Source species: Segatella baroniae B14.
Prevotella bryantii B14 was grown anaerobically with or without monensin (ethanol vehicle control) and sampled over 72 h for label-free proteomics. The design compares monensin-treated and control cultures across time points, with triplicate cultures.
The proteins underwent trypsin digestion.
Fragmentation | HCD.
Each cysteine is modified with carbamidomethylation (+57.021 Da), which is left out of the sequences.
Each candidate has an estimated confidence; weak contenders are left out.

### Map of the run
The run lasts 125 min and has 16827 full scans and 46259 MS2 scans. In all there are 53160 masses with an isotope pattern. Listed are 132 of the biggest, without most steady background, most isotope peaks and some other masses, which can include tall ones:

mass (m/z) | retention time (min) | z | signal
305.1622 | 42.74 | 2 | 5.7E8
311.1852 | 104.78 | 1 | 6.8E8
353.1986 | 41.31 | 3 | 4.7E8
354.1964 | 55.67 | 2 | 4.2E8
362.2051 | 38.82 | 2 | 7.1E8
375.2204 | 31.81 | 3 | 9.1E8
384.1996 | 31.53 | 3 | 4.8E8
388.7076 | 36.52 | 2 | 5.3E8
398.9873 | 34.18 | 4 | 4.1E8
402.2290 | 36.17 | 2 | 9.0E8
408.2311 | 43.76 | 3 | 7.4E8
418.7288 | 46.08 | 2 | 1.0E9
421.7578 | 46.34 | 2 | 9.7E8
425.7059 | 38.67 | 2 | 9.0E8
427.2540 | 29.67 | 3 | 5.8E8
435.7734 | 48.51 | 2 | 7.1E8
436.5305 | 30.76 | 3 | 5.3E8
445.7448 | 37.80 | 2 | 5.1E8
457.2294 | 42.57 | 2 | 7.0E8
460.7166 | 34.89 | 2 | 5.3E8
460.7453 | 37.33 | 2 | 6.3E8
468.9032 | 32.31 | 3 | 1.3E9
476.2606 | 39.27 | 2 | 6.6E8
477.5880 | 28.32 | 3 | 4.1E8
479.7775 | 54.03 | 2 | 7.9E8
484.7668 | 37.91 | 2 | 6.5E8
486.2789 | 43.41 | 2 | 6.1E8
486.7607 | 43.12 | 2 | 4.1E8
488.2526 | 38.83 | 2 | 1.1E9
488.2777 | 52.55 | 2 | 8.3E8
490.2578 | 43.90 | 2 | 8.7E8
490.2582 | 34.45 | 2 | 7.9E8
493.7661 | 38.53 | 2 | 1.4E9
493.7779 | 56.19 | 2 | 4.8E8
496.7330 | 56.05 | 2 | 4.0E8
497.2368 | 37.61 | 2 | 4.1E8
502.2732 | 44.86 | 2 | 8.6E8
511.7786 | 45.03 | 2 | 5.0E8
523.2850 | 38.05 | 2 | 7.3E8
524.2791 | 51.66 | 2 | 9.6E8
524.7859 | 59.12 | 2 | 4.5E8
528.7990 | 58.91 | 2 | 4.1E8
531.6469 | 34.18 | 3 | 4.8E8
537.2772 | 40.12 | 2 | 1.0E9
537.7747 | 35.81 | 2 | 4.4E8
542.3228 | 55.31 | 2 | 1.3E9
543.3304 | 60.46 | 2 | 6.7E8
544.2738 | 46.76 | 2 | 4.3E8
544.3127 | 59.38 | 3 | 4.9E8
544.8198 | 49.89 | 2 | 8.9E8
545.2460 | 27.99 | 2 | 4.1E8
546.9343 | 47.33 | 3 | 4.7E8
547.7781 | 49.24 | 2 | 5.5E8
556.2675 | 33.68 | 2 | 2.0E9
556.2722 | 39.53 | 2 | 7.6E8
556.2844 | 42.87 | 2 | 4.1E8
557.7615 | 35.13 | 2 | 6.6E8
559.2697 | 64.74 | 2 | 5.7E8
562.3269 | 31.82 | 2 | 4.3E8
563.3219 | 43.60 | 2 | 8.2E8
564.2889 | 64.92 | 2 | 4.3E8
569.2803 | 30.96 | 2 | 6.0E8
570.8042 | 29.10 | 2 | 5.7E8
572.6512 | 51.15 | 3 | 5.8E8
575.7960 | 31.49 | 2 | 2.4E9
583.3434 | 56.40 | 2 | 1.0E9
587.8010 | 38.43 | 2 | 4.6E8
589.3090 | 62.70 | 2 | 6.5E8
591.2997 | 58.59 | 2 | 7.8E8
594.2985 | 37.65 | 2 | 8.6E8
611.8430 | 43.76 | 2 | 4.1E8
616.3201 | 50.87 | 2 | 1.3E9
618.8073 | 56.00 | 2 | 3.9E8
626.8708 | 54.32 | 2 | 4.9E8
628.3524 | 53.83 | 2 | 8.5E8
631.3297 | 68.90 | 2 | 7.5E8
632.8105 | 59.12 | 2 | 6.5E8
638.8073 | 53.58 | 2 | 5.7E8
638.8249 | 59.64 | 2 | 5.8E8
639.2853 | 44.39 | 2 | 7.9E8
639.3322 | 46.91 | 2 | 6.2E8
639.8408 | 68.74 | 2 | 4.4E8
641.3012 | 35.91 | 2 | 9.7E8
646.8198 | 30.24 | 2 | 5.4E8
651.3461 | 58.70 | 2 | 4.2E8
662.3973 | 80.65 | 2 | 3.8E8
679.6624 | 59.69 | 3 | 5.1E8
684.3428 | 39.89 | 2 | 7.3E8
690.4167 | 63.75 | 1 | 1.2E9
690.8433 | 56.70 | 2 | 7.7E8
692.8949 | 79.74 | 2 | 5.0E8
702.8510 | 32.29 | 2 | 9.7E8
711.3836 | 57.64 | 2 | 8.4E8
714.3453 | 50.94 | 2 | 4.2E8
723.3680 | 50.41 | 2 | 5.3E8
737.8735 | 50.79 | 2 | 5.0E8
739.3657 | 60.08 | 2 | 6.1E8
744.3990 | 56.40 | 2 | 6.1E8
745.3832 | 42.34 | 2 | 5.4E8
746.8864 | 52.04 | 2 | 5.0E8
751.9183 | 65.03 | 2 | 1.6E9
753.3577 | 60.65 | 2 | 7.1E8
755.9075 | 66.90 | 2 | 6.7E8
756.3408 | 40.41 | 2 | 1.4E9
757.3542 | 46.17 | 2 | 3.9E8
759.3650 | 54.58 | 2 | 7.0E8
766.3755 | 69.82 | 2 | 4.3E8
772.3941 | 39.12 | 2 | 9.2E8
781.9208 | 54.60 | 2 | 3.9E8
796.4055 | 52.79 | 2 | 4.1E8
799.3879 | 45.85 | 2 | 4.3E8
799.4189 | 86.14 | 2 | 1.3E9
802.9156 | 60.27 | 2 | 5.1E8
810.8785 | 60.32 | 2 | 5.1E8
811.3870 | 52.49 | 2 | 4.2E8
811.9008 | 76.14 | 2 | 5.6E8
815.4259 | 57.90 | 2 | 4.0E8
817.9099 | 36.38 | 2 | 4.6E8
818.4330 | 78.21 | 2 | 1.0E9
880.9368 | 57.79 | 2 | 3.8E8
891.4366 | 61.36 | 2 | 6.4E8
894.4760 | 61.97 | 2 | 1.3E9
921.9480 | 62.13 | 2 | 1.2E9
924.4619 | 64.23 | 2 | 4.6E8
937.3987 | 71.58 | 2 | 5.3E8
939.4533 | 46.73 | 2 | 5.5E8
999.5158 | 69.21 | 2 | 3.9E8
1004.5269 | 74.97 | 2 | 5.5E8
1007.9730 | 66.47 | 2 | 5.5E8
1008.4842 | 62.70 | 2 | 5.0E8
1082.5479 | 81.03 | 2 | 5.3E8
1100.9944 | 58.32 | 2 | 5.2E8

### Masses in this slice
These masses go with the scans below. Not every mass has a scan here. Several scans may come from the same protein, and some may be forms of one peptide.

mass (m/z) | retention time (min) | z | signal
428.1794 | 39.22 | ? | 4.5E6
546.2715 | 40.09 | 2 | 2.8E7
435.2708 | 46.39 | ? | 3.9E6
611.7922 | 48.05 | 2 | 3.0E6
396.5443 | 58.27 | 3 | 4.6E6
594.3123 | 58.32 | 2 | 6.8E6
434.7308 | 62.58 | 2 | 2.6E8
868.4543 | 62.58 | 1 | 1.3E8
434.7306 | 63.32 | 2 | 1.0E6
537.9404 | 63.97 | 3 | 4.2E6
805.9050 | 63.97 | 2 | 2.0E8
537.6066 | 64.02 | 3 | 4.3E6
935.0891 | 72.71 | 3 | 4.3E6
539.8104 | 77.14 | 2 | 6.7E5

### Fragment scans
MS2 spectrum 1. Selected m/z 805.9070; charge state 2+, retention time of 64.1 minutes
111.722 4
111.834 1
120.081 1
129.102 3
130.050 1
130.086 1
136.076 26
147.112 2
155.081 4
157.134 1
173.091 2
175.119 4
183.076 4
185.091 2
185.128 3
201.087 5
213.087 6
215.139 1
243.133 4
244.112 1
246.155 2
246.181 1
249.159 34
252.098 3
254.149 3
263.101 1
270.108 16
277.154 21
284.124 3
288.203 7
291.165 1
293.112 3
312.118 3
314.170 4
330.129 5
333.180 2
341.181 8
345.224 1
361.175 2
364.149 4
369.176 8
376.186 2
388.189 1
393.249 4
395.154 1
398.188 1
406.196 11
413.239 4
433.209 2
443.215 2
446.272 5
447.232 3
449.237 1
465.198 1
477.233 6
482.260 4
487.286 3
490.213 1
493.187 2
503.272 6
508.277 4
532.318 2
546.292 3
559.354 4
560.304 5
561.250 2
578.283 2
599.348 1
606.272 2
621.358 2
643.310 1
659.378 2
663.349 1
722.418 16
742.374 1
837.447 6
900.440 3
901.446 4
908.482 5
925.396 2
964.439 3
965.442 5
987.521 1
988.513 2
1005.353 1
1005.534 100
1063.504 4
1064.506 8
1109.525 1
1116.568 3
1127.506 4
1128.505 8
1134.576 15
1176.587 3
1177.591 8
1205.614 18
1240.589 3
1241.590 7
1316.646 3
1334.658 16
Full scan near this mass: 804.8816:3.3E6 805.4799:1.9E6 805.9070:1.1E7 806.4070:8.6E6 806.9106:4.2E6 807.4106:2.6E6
Call: YLEAEPADYITVAR
Reliability: near certain, 99%
Could also be: none found
Source protein: Alpha-glucosidase (susB, D8DXY7, Segatella baroniae)
Marked peaks:
1005.534,y9
249.159,a2
136.076,immonium Y
277.154,b2
1205.614,y11
1334.658,y12
722.418,y6
1134.576,y10
406.196,b3
837.447,y7
477.233,b4
503.272,y9++
446.272,y4
201.087,internal EA
330.129,internal EAE
908.482,y8
243.133,internal LE
559.354,y5
175.119,y1
314.170,internal LEA
183.076,internal EA-H2O
312.118,internal EAE-H2O
284.124,internal PAD
1316.646,y12-H2O
1116.568,y10-H2O
443.215,internal LEAE
578.283,a5
246.155,y2
173.091,internal EA-CO
606.272,b5
988.513,y9-NH3
388.189,b3-H2O
449.237,a4
987.521,y9-H2O
215.139,internal IT
345.224,y3
Probably mixed in: DPGVIYGEDLM(+15.99)DIR (2+, m/z 804.88): b2 213.087, b3 270.108, y2 288.203, b4 369.176, b5 482.260, y5 663.349, y8 964.439, y9 1127.506, y10 1240.589

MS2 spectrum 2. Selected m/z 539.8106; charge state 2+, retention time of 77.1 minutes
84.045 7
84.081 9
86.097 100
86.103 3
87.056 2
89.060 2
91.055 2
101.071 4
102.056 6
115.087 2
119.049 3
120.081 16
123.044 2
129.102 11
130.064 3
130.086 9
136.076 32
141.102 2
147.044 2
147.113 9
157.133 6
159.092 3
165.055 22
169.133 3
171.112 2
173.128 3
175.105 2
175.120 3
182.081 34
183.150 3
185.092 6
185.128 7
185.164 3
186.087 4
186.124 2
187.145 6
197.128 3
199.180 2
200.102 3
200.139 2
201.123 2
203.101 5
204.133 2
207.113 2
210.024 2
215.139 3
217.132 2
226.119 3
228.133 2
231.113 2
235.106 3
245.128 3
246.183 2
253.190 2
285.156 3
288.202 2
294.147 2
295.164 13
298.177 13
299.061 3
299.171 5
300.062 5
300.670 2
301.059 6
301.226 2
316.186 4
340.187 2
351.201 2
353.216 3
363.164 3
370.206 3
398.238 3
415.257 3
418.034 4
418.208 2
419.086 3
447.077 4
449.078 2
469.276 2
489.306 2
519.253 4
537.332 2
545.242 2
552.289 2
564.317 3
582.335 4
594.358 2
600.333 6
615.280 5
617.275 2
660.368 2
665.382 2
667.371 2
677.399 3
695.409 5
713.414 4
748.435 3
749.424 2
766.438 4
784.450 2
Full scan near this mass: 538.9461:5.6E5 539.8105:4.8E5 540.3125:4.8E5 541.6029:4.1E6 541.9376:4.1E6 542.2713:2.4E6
Call: TTLVGQLALY
Reliability: near certain, 99%
Could also be: none found
Source protein: Alpha-glucosidase (susB, D8DXY7, Segatella baroniae)
Marked peaks:
86.097,immonium L/I
182.081,y1
136.076,immonium Y
295.164,y2
298.177,b3-H2O
84.045,immonium Q-NH3
185.128,internal LA
185.092,b2-H2O
187.145,internal TL-CO
600.333,b6
157.133,internal LA-CO
299.171,internal GQL
695.409,b7-H2O
203.101,b2
316.186,b3
713.414,b7
101.071,immonium Q
186.087,internal GQ
766.438,b8-H2O
415.257,b4
215.139,internal TL
197.128,internal TL-H2O
370.206,internal GQLA
285.156,internal VGQ
398.238,internal LVGQ
175.105,a2
784.450,b8

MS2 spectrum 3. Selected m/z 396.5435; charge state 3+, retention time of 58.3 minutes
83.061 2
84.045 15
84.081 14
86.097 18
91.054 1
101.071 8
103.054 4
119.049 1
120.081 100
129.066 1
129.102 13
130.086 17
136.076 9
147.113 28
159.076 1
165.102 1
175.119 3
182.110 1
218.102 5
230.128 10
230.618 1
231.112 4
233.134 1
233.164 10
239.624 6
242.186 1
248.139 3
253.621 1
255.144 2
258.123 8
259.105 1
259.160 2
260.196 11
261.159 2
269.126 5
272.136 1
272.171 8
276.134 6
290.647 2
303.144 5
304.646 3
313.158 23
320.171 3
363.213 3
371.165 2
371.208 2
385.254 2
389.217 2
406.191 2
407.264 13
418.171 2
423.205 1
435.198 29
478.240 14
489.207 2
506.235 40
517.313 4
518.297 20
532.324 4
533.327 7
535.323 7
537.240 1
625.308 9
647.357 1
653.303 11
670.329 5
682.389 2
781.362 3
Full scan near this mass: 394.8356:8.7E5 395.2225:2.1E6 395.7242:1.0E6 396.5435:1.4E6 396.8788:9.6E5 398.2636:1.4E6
Call: YRDAFQFIK
Reliability: near certain, 99%
Could also be: none found
Source protein: Alpha-glucosidase (susB, D8DXY7, Segatella baroniae)
Marked peaks:
120.081,immonium F
506.235,b4
435.198,b3
147.113,y1
518.297,y4-NH3
86.097,immonium L/I
130.086,y1-NH3
84.045,immonium Q-NH3
478.240,a4
84.081,immonium K-NH3
407.264,y3
129.102,y1-H2O
653.303,b5
260.196,y2
233.164,internal FI-CO
625.308,a5
136.076,immonium Y
101.071,immonium Q
535.323,y4
276.134,internal FQ
218.102,b3++
303.144,b2-NH3
517.313,y4-H2O
248.139,internal FQ-CO
320.171,b2
781.362,b6
389.217,internal QFI
489.207,b4-NH3
418.171,b3-NH3
261.159,internal FI
682.389,y5
242.186,y2-H2O
423.205,internal FQF
272.136,internal RD
253.621,b4++

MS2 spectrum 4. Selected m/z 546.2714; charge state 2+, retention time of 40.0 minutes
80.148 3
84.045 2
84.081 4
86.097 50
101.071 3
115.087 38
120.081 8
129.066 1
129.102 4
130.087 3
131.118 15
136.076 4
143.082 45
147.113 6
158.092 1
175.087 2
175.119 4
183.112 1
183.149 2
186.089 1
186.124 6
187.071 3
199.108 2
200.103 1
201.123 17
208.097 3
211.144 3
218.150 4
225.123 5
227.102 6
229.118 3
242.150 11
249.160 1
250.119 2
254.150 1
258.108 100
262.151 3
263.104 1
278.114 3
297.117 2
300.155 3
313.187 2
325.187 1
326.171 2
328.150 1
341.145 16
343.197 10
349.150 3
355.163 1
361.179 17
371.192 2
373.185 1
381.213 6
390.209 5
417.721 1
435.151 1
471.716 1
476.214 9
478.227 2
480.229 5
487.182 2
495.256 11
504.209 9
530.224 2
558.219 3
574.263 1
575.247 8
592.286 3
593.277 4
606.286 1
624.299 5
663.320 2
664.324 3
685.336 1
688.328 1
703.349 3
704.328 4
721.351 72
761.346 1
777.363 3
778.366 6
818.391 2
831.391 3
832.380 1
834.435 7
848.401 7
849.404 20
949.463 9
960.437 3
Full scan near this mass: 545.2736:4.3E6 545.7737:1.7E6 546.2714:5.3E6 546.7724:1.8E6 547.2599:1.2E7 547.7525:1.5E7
Call: AADLPENYAK
Reliability: near certain, 99%
Could also be: none found
Source protein: Alpha-glucosidase (susB, D8DXY7, Segatella baroniae)
Marked peaks:
258.108,b3
721.351,y6
86.097,immonium L/I
143.082,b2
115.087,a2
361.179,y6++
201.123,y2-NH3
341.145,internal PEN
495.256,y4
343.197,a4
949.463,y8
504.209,internal PENY
575.247,internal PENYA
834.435,y7
381.213,y3
227.102,internal PE
147.113,y1
624.299,y5
218.150,y2
129.102,y1-H2O
136.076,immonium Y
84.081,immonium K-NH3
704.328,y6-NH3
300.155,internal ADL
130.087,y1-NH3
278.114,internal NY
229.118,internal DL
349.150,internal NYA
187.071,internal AD
211.144,internal LP
326.171,internal DLP
84.045,immonium E-H2O
478.227,y4-NH3
371.192,b4
199.108,internal PE-CO
250.119,internal NY-CO
183.149,internal LP-CO
417.721,y7++
606.286,y5-H2O

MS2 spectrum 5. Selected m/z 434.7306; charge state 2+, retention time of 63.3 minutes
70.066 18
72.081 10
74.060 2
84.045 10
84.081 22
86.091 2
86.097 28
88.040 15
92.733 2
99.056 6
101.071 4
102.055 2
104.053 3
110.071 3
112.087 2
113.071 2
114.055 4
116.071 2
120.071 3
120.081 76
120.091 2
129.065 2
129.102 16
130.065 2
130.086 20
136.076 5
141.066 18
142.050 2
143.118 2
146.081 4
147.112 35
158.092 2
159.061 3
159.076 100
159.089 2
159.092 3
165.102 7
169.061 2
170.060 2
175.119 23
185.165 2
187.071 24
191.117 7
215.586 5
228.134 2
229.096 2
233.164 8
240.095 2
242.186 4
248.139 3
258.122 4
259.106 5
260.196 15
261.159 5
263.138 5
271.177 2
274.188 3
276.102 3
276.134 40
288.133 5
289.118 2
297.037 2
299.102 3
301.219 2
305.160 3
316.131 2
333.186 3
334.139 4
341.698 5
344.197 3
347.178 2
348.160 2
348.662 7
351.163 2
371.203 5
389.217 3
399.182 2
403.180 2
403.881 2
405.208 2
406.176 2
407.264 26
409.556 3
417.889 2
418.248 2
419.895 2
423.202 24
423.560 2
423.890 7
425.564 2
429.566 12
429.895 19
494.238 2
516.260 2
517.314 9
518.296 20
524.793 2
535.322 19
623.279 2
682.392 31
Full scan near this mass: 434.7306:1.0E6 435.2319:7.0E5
Compared with scan 3, the neutral mass is about 319.16 Da lighter. The peaks in common include that scan's y1, y2, y3, y4 and y5. Shifted by that mass: scan 3's b4 to 187.071 (b2 here), b5 to 334.139 (b3 here).
Call: DAFQFIK
Reliability: near certain, 98%
Could also be: none found
Source protein: Alpha-glucosidase (susB, D8DXY7, Segatella baroniae)
Marked peaks:
159.076,a2
120.081,immonium F
276.134,internal FQ
147.112,y1
682.392,y5
86.097,immonium L/I
407.264,y3
187.071,b2
423.202,internal FQF
84.081,immonium K-NH3
518.296,y4-NH3
130.086,y1-NH3
535.322,y4
129.102,y1-H2O
260.196,y2
88.040,a1
84.045,immonium Q-NH3
517.314,y4-H2O
233.164,internal FI-CO
341.698,y5++
261.159,internal FI
334.139,b3
101.071,immonium Q
242.186,y2-H2O
248.139,internal FQ-CO
333.186,y5-NH3++
389.217,internal QFI
169.061,b2-H2O
316.131,b3-H2O
494.238,internal AFQF

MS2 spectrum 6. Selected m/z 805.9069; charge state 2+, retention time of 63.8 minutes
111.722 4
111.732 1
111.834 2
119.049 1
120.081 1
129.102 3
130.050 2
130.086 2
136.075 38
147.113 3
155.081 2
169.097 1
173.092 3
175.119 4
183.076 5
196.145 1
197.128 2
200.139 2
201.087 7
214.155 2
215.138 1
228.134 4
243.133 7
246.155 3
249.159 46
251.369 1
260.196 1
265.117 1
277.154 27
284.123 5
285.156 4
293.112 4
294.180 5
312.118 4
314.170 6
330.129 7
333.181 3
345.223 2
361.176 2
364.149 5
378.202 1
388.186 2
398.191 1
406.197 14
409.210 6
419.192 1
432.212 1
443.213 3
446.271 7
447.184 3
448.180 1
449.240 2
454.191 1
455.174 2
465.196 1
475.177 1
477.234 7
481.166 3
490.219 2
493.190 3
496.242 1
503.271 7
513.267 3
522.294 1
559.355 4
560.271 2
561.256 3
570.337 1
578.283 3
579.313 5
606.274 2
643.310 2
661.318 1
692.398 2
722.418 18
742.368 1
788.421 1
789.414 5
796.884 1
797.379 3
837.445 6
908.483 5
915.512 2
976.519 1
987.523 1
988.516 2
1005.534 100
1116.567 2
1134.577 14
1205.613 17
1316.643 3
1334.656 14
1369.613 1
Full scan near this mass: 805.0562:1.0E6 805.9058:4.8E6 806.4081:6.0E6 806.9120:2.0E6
The same precursor as scan 1 and at about the same time. The peaks in common include scan 1's y6, y7, y8, y9, y9++, y10, y11 and y12.
Call: YLEAEPADYITVAR
Reliability: near certain, 99%
Could also be: none found
Source protein: Alpha-glucosidase (susB, D8DXY7, Segatella baroniae)
Marked peaks:
1005.534,y9
249.159,a2
136.075,immonium Y
277.154,b2
722.418,y6
1205.613,y11
1134.577,y10
406.197,b3
1334.656,y12
477.234,b4
201.087,internal EA
446.271,y4
330.129,internal EAE
243.133,internal LE
503.271,y9++
837.445,y7
314.170,internal LEA
908.483,y8
284.123,internal PAD
183.076,internal EA-H2O
559.355,y5
175.119,y1
312.118,internal EAE-H2O
447.184,internal PADY
1316.643,y12-H2O
246.155,y2
443.213,internal LEAE
173.092,internal EA-CO
578.283,a5
1116.567,y10-H2O
197.128,internal IT-H2O
388.186,b3-H2O
560.271,internal PADYI
988.516,y9-NH3
449.240,a4
606.274,b5
345.223,y3
987.523,y9-H2O
378.202,a3
215.138,internal IT
169.097,internal PA
661.318,internal PADYIT

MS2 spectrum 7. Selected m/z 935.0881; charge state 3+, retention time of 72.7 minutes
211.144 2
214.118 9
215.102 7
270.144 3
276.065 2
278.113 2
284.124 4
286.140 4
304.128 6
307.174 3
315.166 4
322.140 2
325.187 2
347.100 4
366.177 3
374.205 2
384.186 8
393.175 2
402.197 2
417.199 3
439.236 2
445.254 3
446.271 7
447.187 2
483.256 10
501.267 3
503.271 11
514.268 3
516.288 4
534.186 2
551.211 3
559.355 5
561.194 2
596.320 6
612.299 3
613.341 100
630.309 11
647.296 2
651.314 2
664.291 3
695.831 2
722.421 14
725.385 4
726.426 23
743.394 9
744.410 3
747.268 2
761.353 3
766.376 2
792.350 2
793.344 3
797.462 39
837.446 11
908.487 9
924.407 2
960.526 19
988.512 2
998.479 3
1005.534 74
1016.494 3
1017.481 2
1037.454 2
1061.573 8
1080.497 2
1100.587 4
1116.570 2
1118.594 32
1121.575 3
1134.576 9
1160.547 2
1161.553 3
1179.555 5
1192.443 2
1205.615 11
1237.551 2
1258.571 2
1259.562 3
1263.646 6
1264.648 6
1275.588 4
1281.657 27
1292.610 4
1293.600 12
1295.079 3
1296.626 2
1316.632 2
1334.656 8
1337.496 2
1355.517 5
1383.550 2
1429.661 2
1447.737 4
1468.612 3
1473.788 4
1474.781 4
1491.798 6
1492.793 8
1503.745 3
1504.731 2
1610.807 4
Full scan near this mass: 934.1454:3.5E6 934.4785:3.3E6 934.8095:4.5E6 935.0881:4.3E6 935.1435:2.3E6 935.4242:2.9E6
Call: DVACDWDDSKYLEAEPADYITVAR via the M+1 peak
Reliability: near certain, 99%
Could also be: none found
Source protein: Alpha-glucosidase (susB, D8DXY7, Segatella baroniae)
Marked peaks:
1005.534,y9
722.421,y6
1205.615,y11
503.271,y9++
837.446,y7
1134.576,y10
908.487,y8
1334.656,y12
446.271,y4
215.102,b2
559.355,y5
1355.517,b11
347.100,internal ACD
1447.737,y13
284.124,internal PAD
286.140,b3
1610.807,y14
1468.612,b12
747.268,b6
447.187,internal PADY
1116.570,y10-H2O
988.512,y9-NH3
1337.496,b11-H2O
561.194,b5

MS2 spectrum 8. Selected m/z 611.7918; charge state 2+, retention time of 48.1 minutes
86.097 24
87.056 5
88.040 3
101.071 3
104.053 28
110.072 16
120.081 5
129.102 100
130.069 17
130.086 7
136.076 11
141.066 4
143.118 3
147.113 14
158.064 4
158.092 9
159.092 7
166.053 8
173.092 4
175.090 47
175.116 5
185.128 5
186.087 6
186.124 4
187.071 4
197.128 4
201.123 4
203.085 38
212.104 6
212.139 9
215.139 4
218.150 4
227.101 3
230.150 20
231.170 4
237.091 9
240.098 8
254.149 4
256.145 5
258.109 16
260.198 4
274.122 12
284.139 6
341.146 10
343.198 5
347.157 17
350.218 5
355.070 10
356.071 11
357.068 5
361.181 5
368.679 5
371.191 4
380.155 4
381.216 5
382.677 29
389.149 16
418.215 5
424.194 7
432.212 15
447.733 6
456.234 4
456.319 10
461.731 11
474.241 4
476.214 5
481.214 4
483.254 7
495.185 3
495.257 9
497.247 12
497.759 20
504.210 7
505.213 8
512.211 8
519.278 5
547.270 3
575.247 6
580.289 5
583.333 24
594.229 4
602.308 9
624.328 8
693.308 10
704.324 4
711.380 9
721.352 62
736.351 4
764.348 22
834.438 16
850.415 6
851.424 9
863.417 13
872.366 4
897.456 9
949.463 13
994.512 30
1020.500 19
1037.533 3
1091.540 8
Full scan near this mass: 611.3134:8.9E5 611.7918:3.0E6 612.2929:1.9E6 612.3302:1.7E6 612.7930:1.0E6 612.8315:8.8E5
Relative to scan 4, the neutral mass is about 131.04 Da heavier. Recurring here: that scan's y1, y2, y3, y4, y6, y6++, y7 and y8. Moved by the same mass: that scan's b2 to 274.122 (b3 here), b3 to 389.149 (b4 here).
Call: MAADLPENYAK
Reliability: near certain, 99%
Could also be: none found
Source protein: Alpha-glucosidase (susB, D8DXY7, Segatella baroniae)
Marked peaks:
129.102,y1-H2O
721.352,y6
175.090,a2
203.085,b2
104.053,immonium M
86.097,immonium L/I
1020.500,y9
389.149,b4
834.438,y7
258.109,internal AAD
147.113,y1
949.463,y8
274.122,b3
136.076,immonium Y
341.146,internal PEN
495.257,y4
1091.540,y10
130.086,y1-NH3
504.210,internal PENY
575.247,internal PENYA
381.216,y3
87.056,immonium N
361.181,y6++
371.191,internal AADL
704.324,y6-NH3
201.123,y2-NH3
218.150,y2
88.040,immonium D

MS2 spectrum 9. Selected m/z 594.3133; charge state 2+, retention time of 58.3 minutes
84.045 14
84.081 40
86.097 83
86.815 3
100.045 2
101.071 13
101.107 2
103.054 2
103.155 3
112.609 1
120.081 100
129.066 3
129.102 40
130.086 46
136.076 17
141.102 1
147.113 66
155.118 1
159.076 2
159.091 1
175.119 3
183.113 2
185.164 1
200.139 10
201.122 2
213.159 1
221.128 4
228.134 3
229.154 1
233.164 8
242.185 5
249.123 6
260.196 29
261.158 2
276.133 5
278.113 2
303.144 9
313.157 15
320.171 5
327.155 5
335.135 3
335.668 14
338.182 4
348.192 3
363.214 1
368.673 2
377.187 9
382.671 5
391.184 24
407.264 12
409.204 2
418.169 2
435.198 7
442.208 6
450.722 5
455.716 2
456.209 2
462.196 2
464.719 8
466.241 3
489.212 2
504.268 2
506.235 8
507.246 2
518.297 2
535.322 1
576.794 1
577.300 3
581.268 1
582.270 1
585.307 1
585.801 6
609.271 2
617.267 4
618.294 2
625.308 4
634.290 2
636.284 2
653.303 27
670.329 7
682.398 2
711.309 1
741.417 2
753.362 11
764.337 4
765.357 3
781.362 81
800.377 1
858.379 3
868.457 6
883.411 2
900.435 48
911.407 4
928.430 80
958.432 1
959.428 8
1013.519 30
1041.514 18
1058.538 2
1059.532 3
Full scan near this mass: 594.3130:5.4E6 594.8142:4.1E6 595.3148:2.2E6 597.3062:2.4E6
Same neutral mass as scan 3, in a different charge state and at about the same time. The peaks in common include that scan's b4, b5, b6, y1, y2, y3, y4 and y5.
Call: YRDAFQFIK
Reliability: near certain, 99%
Could also be: none found
Source protein: Alpha-glucosidase (susB, D8DXY7, Segatella baroniae)
Marked peaks:
120.081,immonium F
86.097,immonium L/I
781.362,b6
928.430,b7
147.113,y1
900.435,a7
130.086,y1-NH3
84.081,immonium K-NH3
129.102,y1-H2O
1013.519,a8
260.196,y2
653.303,b5
391.184,b6++
1041.514,b8
136.076,immonium Y
84.045,immonium Q-NH3
101.071,immonium Q
407.264,y3
753.362,a6
303.144,b2-NH3
506.235,b4
233.164,internal FI-CO
464.719,b7++
435.198,b3
585.801,prec-NH3++
868.457,y7
327.155,b5++
382.671,b6-NH3++
320.171,b2
276.133,internal FQ
242.185,y2-H2O
625.308,a5
764.337,b6-NH3
911.407,b7-NH3
456.209,b7-NH3++
489.212,b4-NH3
261.158,internal FI
418.169,b3-NH3
504.268,y8-NH3++
682.398,y5
462.196,internal DAFQ
455.716,b7-H2O++
518.297,y4-NH3
101.107,immonium K
535.322,y4
585.307,prec-H2O++

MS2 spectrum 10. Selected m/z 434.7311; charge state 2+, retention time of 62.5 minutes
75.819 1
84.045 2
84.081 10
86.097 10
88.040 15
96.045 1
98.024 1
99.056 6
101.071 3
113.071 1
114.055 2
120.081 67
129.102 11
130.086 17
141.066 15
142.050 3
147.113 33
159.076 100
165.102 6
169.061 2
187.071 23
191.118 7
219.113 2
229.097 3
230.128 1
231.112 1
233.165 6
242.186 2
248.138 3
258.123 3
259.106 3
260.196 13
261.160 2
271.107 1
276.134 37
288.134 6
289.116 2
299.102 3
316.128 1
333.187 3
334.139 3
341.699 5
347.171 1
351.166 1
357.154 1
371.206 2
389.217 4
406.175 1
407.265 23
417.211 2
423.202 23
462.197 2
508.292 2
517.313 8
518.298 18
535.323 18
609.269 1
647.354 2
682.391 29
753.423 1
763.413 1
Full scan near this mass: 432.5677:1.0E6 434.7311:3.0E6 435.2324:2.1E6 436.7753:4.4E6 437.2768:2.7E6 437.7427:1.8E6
The same precursor as scan 5. Recurring here: that scan's b2, b3, y1, y2, y3, y4, y5 and y5++.
Call: DAFQFIK
Reliability: near certain, 99%
Could also be: none found
Source protein: Alpha-glucosidase (susB, D8DXY7, Segatella baroniae)
Marked peaks:
159.076,a2
120.081,immonium F
276.134,internal FQ
147.113,y1
682.391,y5
407.265,y3
187.071,b2
423.202,internal FQF
535.323,y4
518.298,y4-NH3
130.086,y1-NH3
88.040,a1
260.196,y2
129.102,y1-H2O
84.081,immonium K-NH3
86.097,immonium L/I
517.313,y4-H2O
191.118,internal AF-CO
233.165,internal FI-CO
341.699,y5++
389.217,internal QFI
101.071,immonium Q
248.138,internal FQ-CO
334.139,b3
333.187,y5-NH3++
261.160,internal FI
219.113,internal AF
169.061,b2-H2O
242.186,y2-H2O
462.197,b4
84.045,immonium Q-NH3
316.128,b3-H2O
347.171,internal AFQ
609.269,b5
753.423,y6

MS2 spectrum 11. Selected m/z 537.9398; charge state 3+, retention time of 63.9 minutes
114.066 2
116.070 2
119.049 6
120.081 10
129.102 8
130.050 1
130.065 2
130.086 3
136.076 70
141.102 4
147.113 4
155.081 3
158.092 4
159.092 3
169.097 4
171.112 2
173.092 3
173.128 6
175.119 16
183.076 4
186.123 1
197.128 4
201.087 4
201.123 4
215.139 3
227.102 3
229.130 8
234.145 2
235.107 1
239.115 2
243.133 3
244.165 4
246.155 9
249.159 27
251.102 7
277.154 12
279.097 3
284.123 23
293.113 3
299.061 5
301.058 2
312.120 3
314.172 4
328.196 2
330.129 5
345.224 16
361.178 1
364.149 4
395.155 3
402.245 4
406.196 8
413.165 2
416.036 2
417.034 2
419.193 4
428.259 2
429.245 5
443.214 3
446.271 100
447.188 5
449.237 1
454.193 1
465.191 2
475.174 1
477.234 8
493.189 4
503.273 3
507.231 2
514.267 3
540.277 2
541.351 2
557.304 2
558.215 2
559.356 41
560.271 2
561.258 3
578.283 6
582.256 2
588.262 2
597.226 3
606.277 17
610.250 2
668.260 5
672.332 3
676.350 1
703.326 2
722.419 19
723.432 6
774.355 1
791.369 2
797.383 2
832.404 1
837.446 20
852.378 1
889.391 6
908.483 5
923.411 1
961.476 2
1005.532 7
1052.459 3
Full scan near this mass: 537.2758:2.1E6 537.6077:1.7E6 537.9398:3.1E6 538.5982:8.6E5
Call: YLEAEPADYITVAR via the M+1 peak
Reliability: near certain, 99%
Could also be: none found
Source protein: Alpha-glucosidase (susB, D8DXY7, Segatella baroniae)
Marked peaks:
446.271,y4
136.076,immonium Y
559.356,y5
249.159,a2
284.123,internal PAD
837.446,y7
722.419,y6
606.277,b5
345.224,y3
175.119,y1
277.154,b2
246.155,y2
229.130,y2-NH3
406.196,b3
477.234,b4
251.102,internal DY-CO
1005.532,y9
173.128,internal TV-CO
889.391,b8
578.283,a5
447.188,internal PADY
908.483,y8
429.245,y4-NH3
330.129,internal EAE
169.097,internal PA
158.092,y1-NH3
201.087,internal EA
314.172,internal LEA
201.123,internal TV
197.128,internal IT-H2O
183.076,internal EA-H2O
141.102,internal PA-CO
243.133,internal LE
312.120,internal EAE-H2O
503.273,y9++
279.097,internal DY
215.139,internal IT
173.092,internal EA-CO
227.102,internal EP
1052.459,b9
443.214,internal LEAE
703.326,b6
328.196,y3-NH3
588.262,b5-H2O
560.271,internal PADYI
428.259,y4-H2O
413.165,internal EPAD
171.112,internal VA
449.237,a4

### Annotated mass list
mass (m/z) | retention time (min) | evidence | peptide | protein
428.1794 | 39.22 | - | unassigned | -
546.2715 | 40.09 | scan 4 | AADLPENYAK | susB
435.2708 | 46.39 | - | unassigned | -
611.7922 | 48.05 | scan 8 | MAADLPENYAK | susB
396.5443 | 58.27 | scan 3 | YRDAFQFIK | susB
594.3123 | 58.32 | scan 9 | YRDAFQFIK | susB
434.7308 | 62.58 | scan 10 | DAFQFIK | susB
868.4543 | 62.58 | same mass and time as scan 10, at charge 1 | DAFQFIK | susB
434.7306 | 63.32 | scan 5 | DAFQFIK | susB
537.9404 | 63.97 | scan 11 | YLEAEPADYITVAR via the M+1 peak | susB
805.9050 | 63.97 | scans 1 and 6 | YLEAEPADYITVAR | susB
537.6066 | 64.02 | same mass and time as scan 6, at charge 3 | YLEAEPADYITVAR | susB
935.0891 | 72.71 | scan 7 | DVACDWDDSKYLEAEPADYITVAR via the M+1 peak | susB
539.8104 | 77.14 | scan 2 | TTLVGQLALY | susB

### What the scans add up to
- Scans 1, 2, 3, 4, 5, 6, 7, 8, 9, 10 and 11: 7 peptides of Alpha-glucosidase (susB, D8DXY7, Segatella baroniae). These scans cover residues 565-574 and 583-626 of its 710 residues.